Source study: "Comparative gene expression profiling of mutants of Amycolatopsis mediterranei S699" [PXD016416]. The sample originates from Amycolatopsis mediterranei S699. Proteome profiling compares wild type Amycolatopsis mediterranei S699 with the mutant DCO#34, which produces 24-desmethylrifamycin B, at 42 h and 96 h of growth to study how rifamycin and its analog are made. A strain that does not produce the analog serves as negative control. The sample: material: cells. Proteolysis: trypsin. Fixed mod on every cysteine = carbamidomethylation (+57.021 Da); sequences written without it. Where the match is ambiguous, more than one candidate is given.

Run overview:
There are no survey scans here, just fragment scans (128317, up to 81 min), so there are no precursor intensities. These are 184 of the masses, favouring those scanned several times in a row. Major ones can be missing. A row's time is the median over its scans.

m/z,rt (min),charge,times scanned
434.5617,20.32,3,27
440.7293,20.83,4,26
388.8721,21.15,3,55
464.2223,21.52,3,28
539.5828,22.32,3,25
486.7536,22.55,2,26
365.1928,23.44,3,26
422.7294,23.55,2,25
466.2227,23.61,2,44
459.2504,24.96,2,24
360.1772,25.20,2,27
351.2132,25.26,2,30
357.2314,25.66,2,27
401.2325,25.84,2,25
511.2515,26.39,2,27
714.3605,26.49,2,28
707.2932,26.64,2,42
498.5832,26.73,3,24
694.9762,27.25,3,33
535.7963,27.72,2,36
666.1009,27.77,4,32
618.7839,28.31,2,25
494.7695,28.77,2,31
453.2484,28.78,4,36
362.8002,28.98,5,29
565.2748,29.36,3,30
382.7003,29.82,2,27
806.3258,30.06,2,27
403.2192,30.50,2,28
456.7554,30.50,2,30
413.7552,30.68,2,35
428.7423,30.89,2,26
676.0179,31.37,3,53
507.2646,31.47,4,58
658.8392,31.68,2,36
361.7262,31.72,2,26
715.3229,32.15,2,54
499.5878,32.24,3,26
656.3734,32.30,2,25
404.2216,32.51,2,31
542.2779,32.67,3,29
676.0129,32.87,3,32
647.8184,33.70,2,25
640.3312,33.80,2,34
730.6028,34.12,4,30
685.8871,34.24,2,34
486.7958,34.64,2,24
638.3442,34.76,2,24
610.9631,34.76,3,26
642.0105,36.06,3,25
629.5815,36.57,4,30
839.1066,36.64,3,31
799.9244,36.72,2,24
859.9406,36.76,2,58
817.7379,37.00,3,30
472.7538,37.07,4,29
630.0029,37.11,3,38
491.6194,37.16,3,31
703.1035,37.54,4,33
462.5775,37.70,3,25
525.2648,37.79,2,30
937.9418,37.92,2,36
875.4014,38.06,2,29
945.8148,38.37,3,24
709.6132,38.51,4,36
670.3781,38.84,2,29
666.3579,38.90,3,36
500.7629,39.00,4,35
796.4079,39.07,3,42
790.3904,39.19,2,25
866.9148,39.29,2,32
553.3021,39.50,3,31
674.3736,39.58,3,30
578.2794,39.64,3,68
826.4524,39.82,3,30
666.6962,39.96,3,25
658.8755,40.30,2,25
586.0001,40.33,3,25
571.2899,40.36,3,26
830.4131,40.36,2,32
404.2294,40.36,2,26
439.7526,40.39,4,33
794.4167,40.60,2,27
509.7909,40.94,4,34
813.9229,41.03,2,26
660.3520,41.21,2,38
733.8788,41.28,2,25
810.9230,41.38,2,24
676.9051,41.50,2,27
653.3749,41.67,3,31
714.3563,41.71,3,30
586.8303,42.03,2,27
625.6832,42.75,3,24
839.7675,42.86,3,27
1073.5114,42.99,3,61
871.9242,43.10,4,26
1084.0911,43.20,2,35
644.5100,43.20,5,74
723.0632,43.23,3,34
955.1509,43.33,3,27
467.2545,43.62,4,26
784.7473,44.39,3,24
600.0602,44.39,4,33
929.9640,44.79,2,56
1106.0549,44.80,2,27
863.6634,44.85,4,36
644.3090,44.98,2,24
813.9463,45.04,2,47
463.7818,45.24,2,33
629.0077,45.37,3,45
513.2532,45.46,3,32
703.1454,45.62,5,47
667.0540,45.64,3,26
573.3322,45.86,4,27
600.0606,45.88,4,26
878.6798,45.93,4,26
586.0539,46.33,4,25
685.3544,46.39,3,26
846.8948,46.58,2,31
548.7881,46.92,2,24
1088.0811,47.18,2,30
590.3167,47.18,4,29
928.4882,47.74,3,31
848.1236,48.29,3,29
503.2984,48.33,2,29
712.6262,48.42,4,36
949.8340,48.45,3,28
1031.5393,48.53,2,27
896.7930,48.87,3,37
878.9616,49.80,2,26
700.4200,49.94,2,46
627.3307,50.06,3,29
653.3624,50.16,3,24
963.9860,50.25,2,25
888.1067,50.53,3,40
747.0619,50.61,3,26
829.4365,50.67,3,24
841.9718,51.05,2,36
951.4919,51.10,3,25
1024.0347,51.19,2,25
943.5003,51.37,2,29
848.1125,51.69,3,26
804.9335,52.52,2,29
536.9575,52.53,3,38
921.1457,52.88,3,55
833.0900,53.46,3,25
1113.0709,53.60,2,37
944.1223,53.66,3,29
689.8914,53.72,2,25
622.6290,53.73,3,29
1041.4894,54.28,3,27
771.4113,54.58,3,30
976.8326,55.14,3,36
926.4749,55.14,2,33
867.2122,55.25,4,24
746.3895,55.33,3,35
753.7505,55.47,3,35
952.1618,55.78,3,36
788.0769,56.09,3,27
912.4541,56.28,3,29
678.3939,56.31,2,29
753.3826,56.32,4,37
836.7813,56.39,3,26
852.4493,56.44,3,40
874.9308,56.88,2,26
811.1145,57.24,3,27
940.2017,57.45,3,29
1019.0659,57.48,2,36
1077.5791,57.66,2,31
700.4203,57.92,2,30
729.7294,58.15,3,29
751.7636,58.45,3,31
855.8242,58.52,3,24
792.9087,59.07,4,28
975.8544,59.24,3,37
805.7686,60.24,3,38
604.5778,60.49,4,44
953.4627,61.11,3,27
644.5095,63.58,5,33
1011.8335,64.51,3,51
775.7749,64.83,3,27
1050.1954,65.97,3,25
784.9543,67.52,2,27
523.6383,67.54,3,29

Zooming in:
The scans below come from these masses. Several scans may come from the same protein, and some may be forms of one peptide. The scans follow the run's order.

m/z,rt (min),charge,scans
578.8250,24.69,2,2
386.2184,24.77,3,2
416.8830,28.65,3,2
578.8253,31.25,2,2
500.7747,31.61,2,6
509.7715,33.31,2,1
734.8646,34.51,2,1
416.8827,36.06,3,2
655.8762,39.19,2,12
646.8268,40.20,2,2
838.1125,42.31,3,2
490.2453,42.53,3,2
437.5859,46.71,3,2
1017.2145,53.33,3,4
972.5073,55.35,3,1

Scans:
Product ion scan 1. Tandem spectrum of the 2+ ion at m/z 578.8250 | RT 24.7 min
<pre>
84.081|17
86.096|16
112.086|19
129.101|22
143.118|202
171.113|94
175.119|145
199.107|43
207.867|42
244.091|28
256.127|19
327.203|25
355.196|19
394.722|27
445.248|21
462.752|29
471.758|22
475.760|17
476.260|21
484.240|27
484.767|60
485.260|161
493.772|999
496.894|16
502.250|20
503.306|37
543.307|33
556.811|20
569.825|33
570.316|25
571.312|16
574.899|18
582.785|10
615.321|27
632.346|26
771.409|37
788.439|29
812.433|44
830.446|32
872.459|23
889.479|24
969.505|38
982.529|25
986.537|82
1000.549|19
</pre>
Matched peaks:
y1	175.119
y4	503.306
y5	632.346
y7	788.439
y7++	394.722
y8	889.479
y8++	445.248
y9	986.537
y9++	493.772
y10++	543.307
b2	171.113
b10	982.529
y5-NH3	615.321
y7-NH3	771.409
y8-NH3	872.459
y9-NH3	969.505
y9-H2O++	484.767
y9-NH3++	485.260
a2	143.118
precursor-H2O++	569.825
precursor-NH3++	570.316
PT internal	199.107
PTG internal	256.127
VPTG internal	355.196
PTGVE internal	484.240
immonium R-NH3	112.086
Call: AVPTGVEATRR (secure)
Protein: Two-component system response regulator (RAM_03910, A0A9R0NRF7)

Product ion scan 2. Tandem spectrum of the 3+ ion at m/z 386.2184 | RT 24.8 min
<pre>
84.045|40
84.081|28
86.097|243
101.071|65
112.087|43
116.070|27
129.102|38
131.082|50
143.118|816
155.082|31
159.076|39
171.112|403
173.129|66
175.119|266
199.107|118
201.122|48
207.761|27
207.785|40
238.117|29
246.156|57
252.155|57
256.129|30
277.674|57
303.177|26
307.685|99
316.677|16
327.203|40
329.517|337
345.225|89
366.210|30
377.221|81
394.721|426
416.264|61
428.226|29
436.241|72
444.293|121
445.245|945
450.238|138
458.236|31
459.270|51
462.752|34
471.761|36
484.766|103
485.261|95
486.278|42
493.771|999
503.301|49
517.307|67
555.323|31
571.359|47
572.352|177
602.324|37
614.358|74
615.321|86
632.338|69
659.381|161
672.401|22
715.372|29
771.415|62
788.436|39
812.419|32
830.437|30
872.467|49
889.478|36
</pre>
The same neutral mass as scan 1, at another charge and at about the same time. Recurring here: scan 1's b2, y1, y4, y7, y7++, y8, y8++ and y9++.
Matched peaks:
y1	175.119
y4	503.301
y4++	252.155
y5++	316.677
y6++	366.210
y7	788.436
y7++	394.721
y8	889.478
y8++	445.245
y9++	493.771
y9+++	329.517
b2	171.112
y4-NH3	486.278
y5-NH3	615.321
y7-NH3	771.415
y8-H2O++	436.241
y9-H2O++	484.766
y9-NH3++	485.261
a2	143.118
TG-CO internal	131.082
TG internal	159.076
PT internal	199.107
PTG-H2O internal	238.117
PTG internal	256.129
EATR internal	458.236
immonium E-H2O	84.045
immonium R-NH3	112.087
Call: AVPTGVEATRR (secure)
Protein: Two-component system response regulator (RAM_03910, A0A9R0NRF7)

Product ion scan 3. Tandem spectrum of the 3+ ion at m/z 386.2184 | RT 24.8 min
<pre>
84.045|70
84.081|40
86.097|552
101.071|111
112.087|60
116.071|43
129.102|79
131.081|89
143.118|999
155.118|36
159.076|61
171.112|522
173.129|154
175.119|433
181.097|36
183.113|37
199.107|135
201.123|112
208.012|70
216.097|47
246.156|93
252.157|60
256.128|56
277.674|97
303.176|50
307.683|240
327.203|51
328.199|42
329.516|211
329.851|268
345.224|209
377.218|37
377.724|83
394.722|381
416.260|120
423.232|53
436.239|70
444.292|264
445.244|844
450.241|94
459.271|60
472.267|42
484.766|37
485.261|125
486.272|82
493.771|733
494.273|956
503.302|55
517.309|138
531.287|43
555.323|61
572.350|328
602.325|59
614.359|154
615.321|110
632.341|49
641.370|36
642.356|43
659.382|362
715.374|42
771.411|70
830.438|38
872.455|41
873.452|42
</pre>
Same precursor as scan 2 and at about the same time. Shared peaks include that scan's b2, y1, y4, y4++, y7++, y8++, y9++ and y9+++.
Matched peaks:
y1	175.119
y4	503.302
y4++	252.157
y5	632.341
y7++	394.722
y8++	445.244
y9++	493.771
y9+++	329.516
b2	171.112
y5-NH3	615.321
y7-NH3	771.411
y8-NH3	872.455
y8-H2O++	436.239
y9-H2O++	484.766
y9-NH3++	485.261
a2	143.118
TG-CO internal	131.081
TG internal	159.076
PT-H2O internal	181.097
PT internal	199.107
PTG internal	256.128
immonium E-H2O	84.045
immonium R-NH3	112.087
y8-NH3 13C	873.452
Call: AVPTGVEATRR (secure)
Protein: Two-component system response regulator (RAM_03910, A0A9R0NRF7)

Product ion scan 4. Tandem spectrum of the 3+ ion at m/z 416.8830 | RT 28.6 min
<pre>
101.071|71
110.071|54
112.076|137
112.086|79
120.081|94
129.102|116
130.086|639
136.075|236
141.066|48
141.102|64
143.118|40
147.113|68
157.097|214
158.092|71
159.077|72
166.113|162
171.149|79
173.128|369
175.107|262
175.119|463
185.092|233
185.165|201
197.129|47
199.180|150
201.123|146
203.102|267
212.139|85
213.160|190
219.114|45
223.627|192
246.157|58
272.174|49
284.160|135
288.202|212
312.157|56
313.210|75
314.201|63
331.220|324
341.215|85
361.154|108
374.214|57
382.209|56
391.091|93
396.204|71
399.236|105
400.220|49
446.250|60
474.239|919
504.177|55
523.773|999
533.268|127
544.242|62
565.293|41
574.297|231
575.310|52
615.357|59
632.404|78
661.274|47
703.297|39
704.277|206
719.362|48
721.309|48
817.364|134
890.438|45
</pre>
Matched peaks:
y1	175.119
y2	331.220
y2++	166.113
y3	446.250
y3++	223.627
y5	721.309
y5++	361.154
y7++	474.239
y8++	523.773
y9++	574.297
b2	203.102
y1-NH3	158.092
y2-H2O	313.210
y4-NH3	544.242
y5-H2O	703.297
y5-NH3	704.277
y6-NH3	817.364
y9-H2O++	565.293
b2-H2O	185.092
b3-H2O	284.160
a2	175.107
TV-CO internal	173.128
VL-CO internal	185.165
TV internal	201.123
VL internal	213.160
CDD internal	391.091
ICDD internal	504.177
immonium R-NH3	112.086
Call: TTVLICDDRR (secure)
Protein: Two-component system response regulator (RAM_03910, A0A9R0NRF7)

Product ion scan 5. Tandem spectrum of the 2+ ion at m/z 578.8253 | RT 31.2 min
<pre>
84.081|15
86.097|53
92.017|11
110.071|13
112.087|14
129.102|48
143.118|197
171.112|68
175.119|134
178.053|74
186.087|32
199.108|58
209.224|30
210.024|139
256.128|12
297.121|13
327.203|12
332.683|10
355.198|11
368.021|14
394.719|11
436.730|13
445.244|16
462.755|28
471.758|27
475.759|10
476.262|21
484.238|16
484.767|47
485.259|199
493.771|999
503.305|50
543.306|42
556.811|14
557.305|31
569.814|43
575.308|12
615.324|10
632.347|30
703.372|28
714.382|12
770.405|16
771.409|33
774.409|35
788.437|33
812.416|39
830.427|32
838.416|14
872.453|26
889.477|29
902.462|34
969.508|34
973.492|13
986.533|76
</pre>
The same precursor as scan 1, but 7 min later. Recurring here: scan 1's y5, y7, y7++, y8, y8++, y9, y9++ and y10++.
Matched peaks:
y1	175.119
y4	503.305
y5	632.347
y7	788.437
y7++	394.719
y8	889.477
y8++	445.244
y9	986.533
y9++	493.771
y10++	543.306
b2	171.112
y5-NH3	615.324
y6-NH3	714.382
y7-NH3	771.409
y8-NH3	872.453
y8-NH3++	436.730
y9-NH3	969.508
y9-H2O++	484.767
y9-NH3++	485.259
a2	143.118
precursor-H2O++	569.814
PT internal	199.108
PTG internal	256.128
VPTG internal	355.198
PTGVE internal	484.238
immonium R-NH3	112.087
Call: AVPTGVEATRR (secure)
Protein: Two-component system response regulator (RAM_03910, A0A9R0NRF7)

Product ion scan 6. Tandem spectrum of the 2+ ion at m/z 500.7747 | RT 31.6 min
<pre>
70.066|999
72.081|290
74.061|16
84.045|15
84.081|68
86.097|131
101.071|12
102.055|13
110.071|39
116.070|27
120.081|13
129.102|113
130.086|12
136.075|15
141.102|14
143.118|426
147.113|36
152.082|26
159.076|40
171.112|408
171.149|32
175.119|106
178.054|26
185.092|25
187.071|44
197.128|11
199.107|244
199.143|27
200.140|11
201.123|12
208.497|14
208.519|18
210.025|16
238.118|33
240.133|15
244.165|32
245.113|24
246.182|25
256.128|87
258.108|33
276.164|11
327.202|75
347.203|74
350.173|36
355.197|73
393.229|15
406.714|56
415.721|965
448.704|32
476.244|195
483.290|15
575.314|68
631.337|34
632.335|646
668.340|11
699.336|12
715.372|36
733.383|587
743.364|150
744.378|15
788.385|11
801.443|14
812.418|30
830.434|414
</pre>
Compared with scan 2, this peptide measures about 156.10 Da lighter. Recurring here: scan 2's b2 and y1. Moved by the same mass, divided by the ion's charge: scan 2's y4 to 347.203 (y3 here), y7 to 632.335 (y6 here), y8 to 733.383 (y7 here), y9++ to 415.721 (y8++ here).
Matched peaks:
y1	175.119
y2	276.164
y3	347.203
y4	476.244
y5	575.314
y6	632.335
y7	733.383
y8	830.434
y8++	415.721
b2	171.112
y7-H2O	715.372
y8-H2O	812.418
y8-H2O++	406.714
a2	143.118
TG internal	159.076
VP internal	197.128
PT internal	199.107
PTG-H2O internal	238.118
PTG internal	256.128
VPTG internal	355.197
immonium P	70.066
immonium V	72.081
immonium T	74.061
immonium E-H2O	84.045
immonium E	102.055
Call: AVPTGVEATR (secure)
Protein: Two-component system response regulator (RAM_03910, A0A9R0NRF7)

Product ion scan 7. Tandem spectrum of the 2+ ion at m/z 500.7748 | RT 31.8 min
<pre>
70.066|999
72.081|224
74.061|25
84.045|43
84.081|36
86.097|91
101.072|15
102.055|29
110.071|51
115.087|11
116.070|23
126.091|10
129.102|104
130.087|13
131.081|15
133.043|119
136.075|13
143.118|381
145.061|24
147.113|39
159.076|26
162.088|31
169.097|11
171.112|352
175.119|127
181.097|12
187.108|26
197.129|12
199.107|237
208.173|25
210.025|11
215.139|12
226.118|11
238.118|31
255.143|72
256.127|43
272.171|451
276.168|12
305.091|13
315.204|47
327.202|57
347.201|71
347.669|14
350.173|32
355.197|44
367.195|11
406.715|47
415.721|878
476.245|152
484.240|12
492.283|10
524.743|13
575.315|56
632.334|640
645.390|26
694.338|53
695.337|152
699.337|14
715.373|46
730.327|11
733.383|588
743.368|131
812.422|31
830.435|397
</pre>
Same precursor as scan 6 and at about the same time. Shared peaks include that scan's y2, y3, y4, y5, y6, y7, y8 and y8++.
Matched peaks:
y1	175.119
y2	276.168
y3	347.201
y4	476.245
y5	575.315
y6	632.334
y7	733.383
y7++	367.195
y8	830.435
y8++	415.721
b2	171.112
y7-H2O	715.373
y8-H2O	812.422
y8-H2O++	406.715
a2	143.118
TG-CO internal	131.081
TG internal	159.076
PT-H2O internal	181.097
VP internal	197.129
PT internal	199.107
PTG-H2O internal	238.118
PTG internal	256.127
VPTG internal	355.197
PTGVE internal	484.240
immonium P	70.066
immonium V	72.081
immonium T	74.061
immonium E-H2O	84.045
immonium E	102.055
Call: AVPTGVEATR (secure)
Protein: Two-component system response regulator (RAM_03910, A0A9R0NRF7)

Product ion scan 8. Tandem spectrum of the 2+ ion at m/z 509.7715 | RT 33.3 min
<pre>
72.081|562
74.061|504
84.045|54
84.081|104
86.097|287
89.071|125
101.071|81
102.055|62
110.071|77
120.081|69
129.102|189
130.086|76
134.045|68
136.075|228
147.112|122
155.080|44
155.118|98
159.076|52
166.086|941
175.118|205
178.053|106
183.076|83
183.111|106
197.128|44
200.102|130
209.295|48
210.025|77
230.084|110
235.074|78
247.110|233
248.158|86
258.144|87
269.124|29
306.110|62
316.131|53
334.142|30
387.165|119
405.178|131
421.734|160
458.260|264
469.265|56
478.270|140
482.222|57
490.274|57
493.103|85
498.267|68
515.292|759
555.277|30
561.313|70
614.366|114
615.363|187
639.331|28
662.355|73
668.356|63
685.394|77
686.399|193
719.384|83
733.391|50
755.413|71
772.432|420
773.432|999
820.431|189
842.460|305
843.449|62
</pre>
Matched peaks:
y1	175.118
y5	515.292
y6	614.366
y7	685.394
y8	772.432
b2	247.110
b3	334.142
b4	405.178
y5-NH3	498.267
b2-CH4SO	183.111
b3-H2O	316.131
b4-H2O	387.165
SAV internal	258.144
M[+15.9949]SA internal	306.110
immonium V	72.081
Call: VM[+15.9949]SAVPGVSR (secure)
Protein: Two-component system response regulator (RAM_03910, A0A9R0NRF7)

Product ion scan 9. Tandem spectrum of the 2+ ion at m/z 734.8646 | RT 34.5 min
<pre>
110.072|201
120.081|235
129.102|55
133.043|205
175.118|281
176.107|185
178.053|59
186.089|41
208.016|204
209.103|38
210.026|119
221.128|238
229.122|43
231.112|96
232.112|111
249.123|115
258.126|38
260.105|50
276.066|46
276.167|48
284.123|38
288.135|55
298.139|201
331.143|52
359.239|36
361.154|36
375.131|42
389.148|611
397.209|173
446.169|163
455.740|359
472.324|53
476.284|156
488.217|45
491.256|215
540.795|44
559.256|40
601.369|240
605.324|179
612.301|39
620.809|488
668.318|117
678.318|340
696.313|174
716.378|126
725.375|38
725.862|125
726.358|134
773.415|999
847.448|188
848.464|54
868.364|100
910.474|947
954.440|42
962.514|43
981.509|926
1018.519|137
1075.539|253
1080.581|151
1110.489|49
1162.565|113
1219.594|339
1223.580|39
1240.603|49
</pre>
Matched peaks:
y1	175.118
y3	359.239
y4	472.324
y5	601.369
y7	773.415
y8	910.474
y8++	455.740
y9	981.509
y9++	491.256
y10	1080.581
y10++	540.795
y11	1240.603
y11++	620.809
y12++	678.318
b2	229.122
b3	389.148
b4	488.217
b5	559.256
b6	696.313
b8	868.364
b10	1110.489
b11	1223.580
a3	361.154
a6	668.318
precursor-H2O++	725.862
precursor-NH3++	726.358
AH internal	209.103
CV-CO internal	232.112
CV internal	260.105
DC internal	276.066
CVA internal	331.143
DCV internal	375.131
DCVA internal	446.169
immonium H	110.072
immonium C(cam)	133.043
Call: IDCVAHGDELLAR (secure)
Protein: Two-component system response regulator (RAM_03910, A0A9R0NRF7)
Likely interfering peptide: FTGSGGNLEETVTR (2+), giving b2 249.123, y2 276.167, y4 476.284, y5 605.324, y7 847.448, y9 1018.519, y10 1075.539, y11 1162.565, y12 1219.594

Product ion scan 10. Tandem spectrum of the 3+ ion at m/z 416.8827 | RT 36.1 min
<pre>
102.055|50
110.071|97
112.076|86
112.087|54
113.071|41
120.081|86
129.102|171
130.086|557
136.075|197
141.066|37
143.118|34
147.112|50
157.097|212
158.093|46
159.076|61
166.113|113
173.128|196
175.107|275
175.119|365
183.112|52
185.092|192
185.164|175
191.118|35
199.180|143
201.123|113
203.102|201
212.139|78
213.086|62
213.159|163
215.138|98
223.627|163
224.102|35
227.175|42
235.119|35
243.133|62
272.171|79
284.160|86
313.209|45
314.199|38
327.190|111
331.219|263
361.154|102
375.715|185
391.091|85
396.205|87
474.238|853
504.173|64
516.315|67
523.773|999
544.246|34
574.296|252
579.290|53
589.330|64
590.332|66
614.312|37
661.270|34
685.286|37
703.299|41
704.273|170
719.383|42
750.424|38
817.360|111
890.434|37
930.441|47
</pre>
The same precursor as scan 4, but 7 min later. Shared peaks include scan 4's y1, y2, y2++, y3++, y5++, y7++, y8++ and y9++.
Matched peaks:
y1	175.119
y2	331.219
y2++	166.113
y3++	223.627
y5++	361.154
y7++	474.238
y8++	523.773
y9++	574.296
b2	203.102
y1-NH3	158.093
y2-H2O	313.209
y4-NH3	544.246
y5-H2O	703.299
y5-NH3	704.273
y6-NH3	817.360
y7-NH3	930.441
b2-H2O	185.092
b3-H2O	284.160
a2	175.107
TV-CO internal	173.128
TV-H2O internal	183.112
VL-CO internal	185.164
LI-CO internal	199.180
TV internal	201.123
VL internal	213.159
LI internal	227.175
CDD internal	391.091
ICDD internal	504.173
immonium R-NH3	112.087
Call: TTVLICDDRR (secure)
Protein: Two-component system response regulator (RAM_03910, A0A9R0NRF7)

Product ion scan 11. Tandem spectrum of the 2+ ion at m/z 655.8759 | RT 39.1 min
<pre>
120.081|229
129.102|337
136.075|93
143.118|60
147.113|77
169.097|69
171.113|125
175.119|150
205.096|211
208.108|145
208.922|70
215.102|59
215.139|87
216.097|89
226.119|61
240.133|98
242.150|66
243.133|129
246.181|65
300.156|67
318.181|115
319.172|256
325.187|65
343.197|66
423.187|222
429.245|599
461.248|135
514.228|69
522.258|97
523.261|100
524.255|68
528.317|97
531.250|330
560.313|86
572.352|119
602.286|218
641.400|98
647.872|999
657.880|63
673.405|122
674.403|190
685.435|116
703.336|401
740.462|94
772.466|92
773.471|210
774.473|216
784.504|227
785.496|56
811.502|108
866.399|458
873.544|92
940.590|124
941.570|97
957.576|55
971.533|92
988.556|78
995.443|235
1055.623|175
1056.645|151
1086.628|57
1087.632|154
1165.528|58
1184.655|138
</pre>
Matched peaks:
y1	175.119
y4	461.248
y5	560.313
y6	673.405
y7	772.466
b2	226.119
b3	325.187
b2-H2O	208.108
b4-NH3	423.187
b5-NH3	522.258
Call: QPVDVVLVGTQR (probable)
Protein: Two-component system response regulator (RAM_03910, A0A9R0NRF7)
Likely interfering peptide: FGLEYTAPDGSR (2+), giving b2 205.096, b3 318.181, y3 319.172, y5 531.250, y6 602.286, y7 703.336, y8 866.399, y9 995.443

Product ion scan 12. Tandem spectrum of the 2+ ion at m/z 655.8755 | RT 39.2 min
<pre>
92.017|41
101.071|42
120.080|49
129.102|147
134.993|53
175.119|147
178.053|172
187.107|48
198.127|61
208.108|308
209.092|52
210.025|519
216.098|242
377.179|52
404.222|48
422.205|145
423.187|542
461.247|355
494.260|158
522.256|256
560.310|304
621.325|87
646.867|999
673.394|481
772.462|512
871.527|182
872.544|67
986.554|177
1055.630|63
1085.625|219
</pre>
The same precursor as scan 11 and at about the same time. Shared peaks include that scan's y1, y4, y5, y6 and y7.
Matched peaks:
y1	175.119
y3	404.222
y4	461.247
y5	560.310
y6	673.394
y7	772.462
y8	871.527
y9	986.554
y10	1085.625
b2-H2O	208.108
b2-NH3	209.092
b4-H2O	422.205
b4-NH3	423.187
b5-NH3	522.256
b6-NH3	621.325
a1	101.071
precursor-H2O++	646.867
Call: QPVDVVLVGTQR (secure)
Protein: Two-component system response regulator (RAM_03910, A0A9R0NRF7)

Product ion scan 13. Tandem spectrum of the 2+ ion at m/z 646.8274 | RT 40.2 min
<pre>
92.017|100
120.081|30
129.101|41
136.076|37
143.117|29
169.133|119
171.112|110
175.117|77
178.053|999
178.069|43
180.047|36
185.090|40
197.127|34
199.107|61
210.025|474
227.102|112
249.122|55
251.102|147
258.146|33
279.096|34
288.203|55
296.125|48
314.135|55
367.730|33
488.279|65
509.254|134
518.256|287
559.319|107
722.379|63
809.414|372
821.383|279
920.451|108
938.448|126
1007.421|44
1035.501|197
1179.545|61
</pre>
Matched peaks:
y1	175.117
y2	288.203
y4	488.279
y5	559.319
y6	722.379
y7	809.414
y8	938.448
y9	1035.501
y9++	518.256
y11	1179.545
b2	171.112
b3	258.146
y8-H2O	920.451
y9-H2O++	509.254
a2	143.117
SP internal	185.090
PE-CO internal	199.107
PE internal	227.102
SY internal	251.102
SPE internal	314.135
immonium Y	136.076
Call: LGSPESYAAELR (secure)
Protein: Proline-rich protein (RAM_09155, A0A9R0NTJ9)

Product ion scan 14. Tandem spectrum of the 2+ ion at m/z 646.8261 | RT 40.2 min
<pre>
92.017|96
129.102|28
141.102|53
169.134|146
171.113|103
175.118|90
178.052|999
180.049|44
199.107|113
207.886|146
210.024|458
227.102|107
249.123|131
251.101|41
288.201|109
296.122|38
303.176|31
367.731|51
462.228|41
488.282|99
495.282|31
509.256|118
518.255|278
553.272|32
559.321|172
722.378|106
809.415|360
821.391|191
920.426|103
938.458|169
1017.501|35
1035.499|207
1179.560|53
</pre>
Same precursor as scan 13 and at about the same time. Shared peaks include scan 13's y4, y5, y6, y7, y8, y9, y9++ and y11.
Matched peaks:
y1	175.118
y2	288.201
y4	488.282
y5	559.321
y6	722.378
y7	809.415
y8	938.458
y9	1035.499
y9++	518.255
y11	1179.560
b2	171.113
y9-H2O	1017.501
y9-H2O++	509.256
b6-H2O	553.272
PE-CO internal	199.107
PE internal	227.102
SY internal	251.101
Call: LGSPESYAAELR (secure)
Protein: Proline-rich protein (RAM_09155, A0A9R0NTJ9)

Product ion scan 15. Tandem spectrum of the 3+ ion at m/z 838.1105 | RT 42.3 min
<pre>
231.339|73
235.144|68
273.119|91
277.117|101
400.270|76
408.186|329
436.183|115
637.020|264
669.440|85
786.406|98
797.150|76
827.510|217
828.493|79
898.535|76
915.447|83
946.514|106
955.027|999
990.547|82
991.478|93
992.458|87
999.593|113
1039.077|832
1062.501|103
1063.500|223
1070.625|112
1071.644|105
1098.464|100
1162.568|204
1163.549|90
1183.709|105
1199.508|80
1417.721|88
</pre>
Matched peaks:
y3	400.270
y6	669.440
y8	827.510
y9	898.535
y10	999.593
y11	1070.625
y12	1183.709
y20++	955.027
y21++	990.547
y22++	1039.077
b4	273.119
b5	436.183
y20-NH3++	946.514
a5	408.186
Call: ASGGYPAPGEGGTQVLATAGTGLVKPR (probable)
Protein: Proline-rich protein (RAM_09155, A0A9R0NTJ9)

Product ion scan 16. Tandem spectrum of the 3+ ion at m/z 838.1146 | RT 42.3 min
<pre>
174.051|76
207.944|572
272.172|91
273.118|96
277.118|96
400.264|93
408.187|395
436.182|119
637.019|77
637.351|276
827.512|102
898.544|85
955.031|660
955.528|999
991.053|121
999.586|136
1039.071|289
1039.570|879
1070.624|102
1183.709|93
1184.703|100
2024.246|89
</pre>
Same precursor as scan 15 and at about the same time. Shared peaks include scan 15's y3, y8, y9, y10, y11, y12, y20++ and y22++.
Matched peaks:
y2	272.172
y3	400.264
y8	827.512
y9	898.544
y10	999.586
y11	1070.624
y12	1183.709
y20++	955.031
y22++	1039.071
b4	273.118
b5	436.182
a5	408.187
y20++ 13C	955.528
y12 13C	1184.703
Call: ASGGYPAPGEGGTQVLATAGTGLVKPR (probable)
Protein: Proline-rich protein (RAM_09155, A0A9R0NTJ9)

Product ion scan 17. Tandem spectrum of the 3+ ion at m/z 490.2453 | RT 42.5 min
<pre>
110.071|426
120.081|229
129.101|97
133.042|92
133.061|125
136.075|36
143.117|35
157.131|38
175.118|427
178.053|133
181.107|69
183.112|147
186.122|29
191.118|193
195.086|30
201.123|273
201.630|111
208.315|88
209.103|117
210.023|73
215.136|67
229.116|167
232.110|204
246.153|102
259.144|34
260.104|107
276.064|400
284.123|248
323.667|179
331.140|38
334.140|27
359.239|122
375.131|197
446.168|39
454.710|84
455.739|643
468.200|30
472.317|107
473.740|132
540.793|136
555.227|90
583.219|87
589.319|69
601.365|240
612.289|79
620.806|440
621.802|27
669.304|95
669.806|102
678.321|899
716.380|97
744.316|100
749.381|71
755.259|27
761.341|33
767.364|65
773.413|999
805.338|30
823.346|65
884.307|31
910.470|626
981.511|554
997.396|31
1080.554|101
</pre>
The same neutral mass as scan 9, at another charge, but 8 min later. The peaks in common include that scan's y5, y7, y8, y8++, y9, y10++, y11++ and y12++.
Matched peaks:
y1	175.118
y2	246.153
y3	359.239
y4	472.317
y5	601.365
y6	716.380
y7	773.413
y8	910.470
y8++	455.739
y9	981.511
y10++	540.793
y11++	620.806
y12++	678.321
b2	229.116
b9	997.396
b11++	612.289
y12-H2O++	669.304
y12-NH3++	669.806
a2	201.123
AH-CO internal	181.107
HG internal	195.086
AH internal	209.103
CV-CO internal	232.110
CV internal	260.104
DC internal	276.064
CVA internal	331.140
DCV internal	375.131
DCVA internal	446.168
CVAH internal	468.200
immonium H	110.071
immonium C(cam)	133.042
Call: IDCVAHGDELLAR (secure)
Protein: Two-component system response regulator (RAM_03910, A0A9R0NRF7)

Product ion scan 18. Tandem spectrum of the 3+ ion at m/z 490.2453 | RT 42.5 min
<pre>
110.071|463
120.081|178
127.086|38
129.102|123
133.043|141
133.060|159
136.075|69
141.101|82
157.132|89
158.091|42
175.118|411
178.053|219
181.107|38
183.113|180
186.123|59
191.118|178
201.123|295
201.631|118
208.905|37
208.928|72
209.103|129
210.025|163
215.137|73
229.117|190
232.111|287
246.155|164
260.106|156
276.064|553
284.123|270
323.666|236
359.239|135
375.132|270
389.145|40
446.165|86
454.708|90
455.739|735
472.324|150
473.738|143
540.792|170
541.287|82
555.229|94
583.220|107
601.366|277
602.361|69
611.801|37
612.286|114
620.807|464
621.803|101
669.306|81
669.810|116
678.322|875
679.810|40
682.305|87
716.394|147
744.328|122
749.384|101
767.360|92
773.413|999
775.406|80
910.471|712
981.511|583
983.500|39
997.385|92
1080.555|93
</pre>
Same precursor as scan 17 and at about the same time. Recurring here: scan 17's y6, y7, y8, y8++, y9, y10++, y11++ and y12++.
Matched peaks:
y1	175.118
y2	246.155
y3	359.239
y4	472.324
y5	601.366
y6	716.394
y7	773.413
y8	910.471
y8++	455.739
y9	981.511
y10++	540.792
y11++	620.807
y12++	678.322
b2	229.117
b3	389.145
b11++	612.286
y1-NH3	158.091
y11-H2O++	611.801
y12-NH3++	669.810
a2	201.123
AH-CO internal	181.107
AH internal	209.103
CV-CO internal	232.111
CV internal	260.106
DC internal	276.064
DCV internal	375.132
immonium H	110.071
immonium C(cam)	133.043
Call: IDCVAHGDELLAR (secure)
Protein: Two-component system response regulator (RAM_03910, A0A9R0NRF7)

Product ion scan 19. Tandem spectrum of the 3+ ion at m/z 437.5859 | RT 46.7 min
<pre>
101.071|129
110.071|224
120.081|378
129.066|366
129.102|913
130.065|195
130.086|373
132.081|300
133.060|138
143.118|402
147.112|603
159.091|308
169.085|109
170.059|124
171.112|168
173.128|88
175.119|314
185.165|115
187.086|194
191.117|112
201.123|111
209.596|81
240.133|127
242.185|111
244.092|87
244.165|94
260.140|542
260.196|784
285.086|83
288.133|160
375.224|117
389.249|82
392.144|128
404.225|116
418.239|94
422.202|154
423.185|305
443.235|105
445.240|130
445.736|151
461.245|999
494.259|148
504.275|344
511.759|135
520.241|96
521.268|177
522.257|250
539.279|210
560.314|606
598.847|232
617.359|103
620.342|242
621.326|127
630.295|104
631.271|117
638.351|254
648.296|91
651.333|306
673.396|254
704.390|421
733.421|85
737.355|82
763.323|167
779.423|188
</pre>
The same neutral mass as scan 12, in a different charge state, but 7 min later. Shared peaks include scan 12's y1, y3, y4, y5 and y6.
Matched peaks:
y1	175.119
y3	404.225
y4	461.245
y5	560.314
y6	673.396
b5	539.279
b6	638.351
y4-H2O	443.235
b4-H2O	422.202
b4-NH3	423.185
b5-H2O	521.268
b5-NH3	522.257
b6-H2O	620.342
b6-NH3	621.326
b7-H2O	733.421
a1	101.071
Call: QPVDVVLVGTQR (secure)
Protein: Two-component system response regulator (RAM_03910, A0A9R0NRF7)
Likely interfering peptide: GLSLDITR (2+), giving b2 171.112, y3 389.249, y4 504.275, y5 617.359, y6 704.390

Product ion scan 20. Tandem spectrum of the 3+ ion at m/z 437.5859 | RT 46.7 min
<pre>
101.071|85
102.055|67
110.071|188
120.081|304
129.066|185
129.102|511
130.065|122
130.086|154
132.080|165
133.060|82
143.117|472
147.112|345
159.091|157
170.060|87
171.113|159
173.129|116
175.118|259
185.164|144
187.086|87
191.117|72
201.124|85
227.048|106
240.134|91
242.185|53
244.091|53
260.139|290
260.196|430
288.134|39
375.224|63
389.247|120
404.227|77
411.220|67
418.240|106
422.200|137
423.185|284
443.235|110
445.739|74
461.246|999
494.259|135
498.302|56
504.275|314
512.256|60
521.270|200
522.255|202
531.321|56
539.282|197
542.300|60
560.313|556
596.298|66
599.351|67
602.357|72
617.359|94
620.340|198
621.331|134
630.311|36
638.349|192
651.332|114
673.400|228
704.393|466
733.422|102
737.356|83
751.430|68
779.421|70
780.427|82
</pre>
The same precursor as scan 19 and at about the same time. The peaks in common include scan 19's b5, b6, y1, y3, y4, y5 and y6.
Matched peaks:
y1	175.118
y3	404.227
y4	461.246
y5	560.313
y6	673.400
b5	539.282
b6	638.349
b7	751.430
y4-H2O	443.235
y5-H2O	542.300
b4-H2O	422.200
b4-NH3	423.185
b5-H2O	521.270
b5-NH3	522.255
b6-H2O	620.340
b7-H2O	733.422
a1	101.071
PVDV internal	411.220
Call: QPVDVVLVGTQR (secure)
Protein: Two-component system response regulator (RAM_03910, A0A9R0NRF7)
Likely interfering peptide: GLSLDITR (2+), giving b2 171.113, y3 389.247, y4 504.275, y5 617.359, y6 704.393

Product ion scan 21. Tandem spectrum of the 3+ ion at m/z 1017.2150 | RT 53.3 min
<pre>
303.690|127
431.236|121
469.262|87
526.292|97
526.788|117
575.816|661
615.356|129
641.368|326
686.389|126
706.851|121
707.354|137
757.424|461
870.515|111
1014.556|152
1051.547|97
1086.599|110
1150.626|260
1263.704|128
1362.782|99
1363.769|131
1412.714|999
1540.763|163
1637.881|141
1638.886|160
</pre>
Matched peaks:
y5	431.236
y7	615.356
y8	686.389
y9	757.424
y10	870.515
y12	1014.556
y16	1412.714
y16++	706.851
y18	1540.763
b6	641.368
b9++	469.262
b10	1051.547
b10++	526.292
b11	1150.626
b11++	575.816
b12	1263.704
b13	1362.782
b16	1637.881
y16++ 13C	707.354
b16 13C	1638.886
Call: RLVSANPQANVIVFGAPDDAGSIAAAIAGGAR (probable)
Protein: Two-component system response regulator (RAM_03910, A0A9R0NRF7)

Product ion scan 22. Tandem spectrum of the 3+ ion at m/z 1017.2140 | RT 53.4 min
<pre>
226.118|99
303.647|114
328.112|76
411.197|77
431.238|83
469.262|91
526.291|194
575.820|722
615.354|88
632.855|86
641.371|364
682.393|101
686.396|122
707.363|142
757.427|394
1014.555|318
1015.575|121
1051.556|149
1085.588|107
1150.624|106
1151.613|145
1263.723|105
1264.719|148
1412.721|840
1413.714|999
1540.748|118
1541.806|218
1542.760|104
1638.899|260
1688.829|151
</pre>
The same precursor as scan 21 and at about the same time. Shared peaks include that scan's b12, y5, y7, y8, y9, y12, y16 and y18.
Matched peaks:
y5	431.238
y7	615.354
y8	686.396
y9	757.427
y12	1014.555
y13	1085.588
y16	1412.721
y18	1540.748
b6	641.371
b9++	469.262
b10	1051.556
b10++	526.291
b11	1150.624
b11++	575.820
b12	1263.723
PQ internal	226.118
PDD internal	328.112
ANPQ internal	411.197
b12 13C	1264.719
y16 13C	1413.714
Call: RLVSANPQANVIVFGAPDDAGSIAAAIAGGAR (probable)
Protein: Two-component system response regulator (RAM_03910, A0A9R0NRF7)

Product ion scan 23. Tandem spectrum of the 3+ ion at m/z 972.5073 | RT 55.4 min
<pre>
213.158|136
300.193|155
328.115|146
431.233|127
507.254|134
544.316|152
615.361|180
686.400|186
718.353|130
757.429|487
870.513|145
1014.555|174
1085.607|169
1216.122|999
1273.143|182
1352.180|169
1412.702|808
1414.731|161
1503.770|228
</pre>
Matched peaks: no assignments
Call: not identified

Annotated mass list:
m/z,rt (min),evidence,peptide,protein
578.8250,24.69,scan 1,AVPTGVEATRR,Two-component system response regulator (A0A9R0NRF7)
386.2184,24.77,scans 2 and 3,AVPTGVEATRR,Two-component system response regulator (A0A9R0NRF7)
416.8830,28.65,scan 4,TTVLICDDRR,Two-component system response regulator (A0A9R0NRF7)
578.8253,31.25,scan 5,AVPTGVEATRR,Two-component system response regulator (A0A9R0NRF7)
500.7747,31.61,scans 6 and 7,AVPTGVEATR,Two-component system response regulator (A0A9R0NRF7)
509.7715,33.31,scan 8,VM[+15.9949]SAVPGVSR,Two-component system response regulator (A0A9R0NRF7)
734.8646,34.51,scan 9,IDCVAHGDELLAR,Two-component system response regulator (A0A9R0NRF7)
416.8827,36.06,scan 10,TTVLICDDRR,Two-component system response regulator (A0A9R0NRF7)
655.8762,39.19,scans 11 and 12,QPVDVVLVGTQR,Two-component system response regulator (A0A9R0NRF7)
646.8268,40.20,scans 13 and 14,LGSPESYAAELR,Proline-rich protein (A0A9R0NTJ9)
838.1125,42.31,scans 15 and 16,ASGGYPAPGEGGTQVLATAGTGLVKPR,Proline-rich protein (A0A9R0NTJ9)
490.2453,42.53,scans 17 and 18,IDCVAHGDELLAR,Two-component system response regulator (A0A9R0NRF7)
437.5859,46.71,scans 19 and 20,QPVDVVLVGTQR,Two-component system response regulator (A0A9R0NRF7)
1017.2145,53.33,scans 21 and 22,RLVSANPQANVIVFGAPDDAGSIAAAIAGGAR,Two-component system response regulator (A0A9R0NRF7)
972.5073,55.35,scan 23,no label,-

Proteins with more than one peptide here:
- Scans 1, 2, 3, 4, 5, 6, 7, 8, 9, 10, 11, 12, 17, 18, 19, 20, 21 and 22: 7 peptides of Two-component system response regulator (RAM_03910, A0A9R0NRF7). These scans cover residues 2-11, 20-42 and 46-99 of its 198 residues.
- Scans 13, 14, 15 and 16: 2 peptides of Proline-rich protein (RAM_09155, A0A9R0NTJ9). These scans cover residues 58-96 of its 408 residues.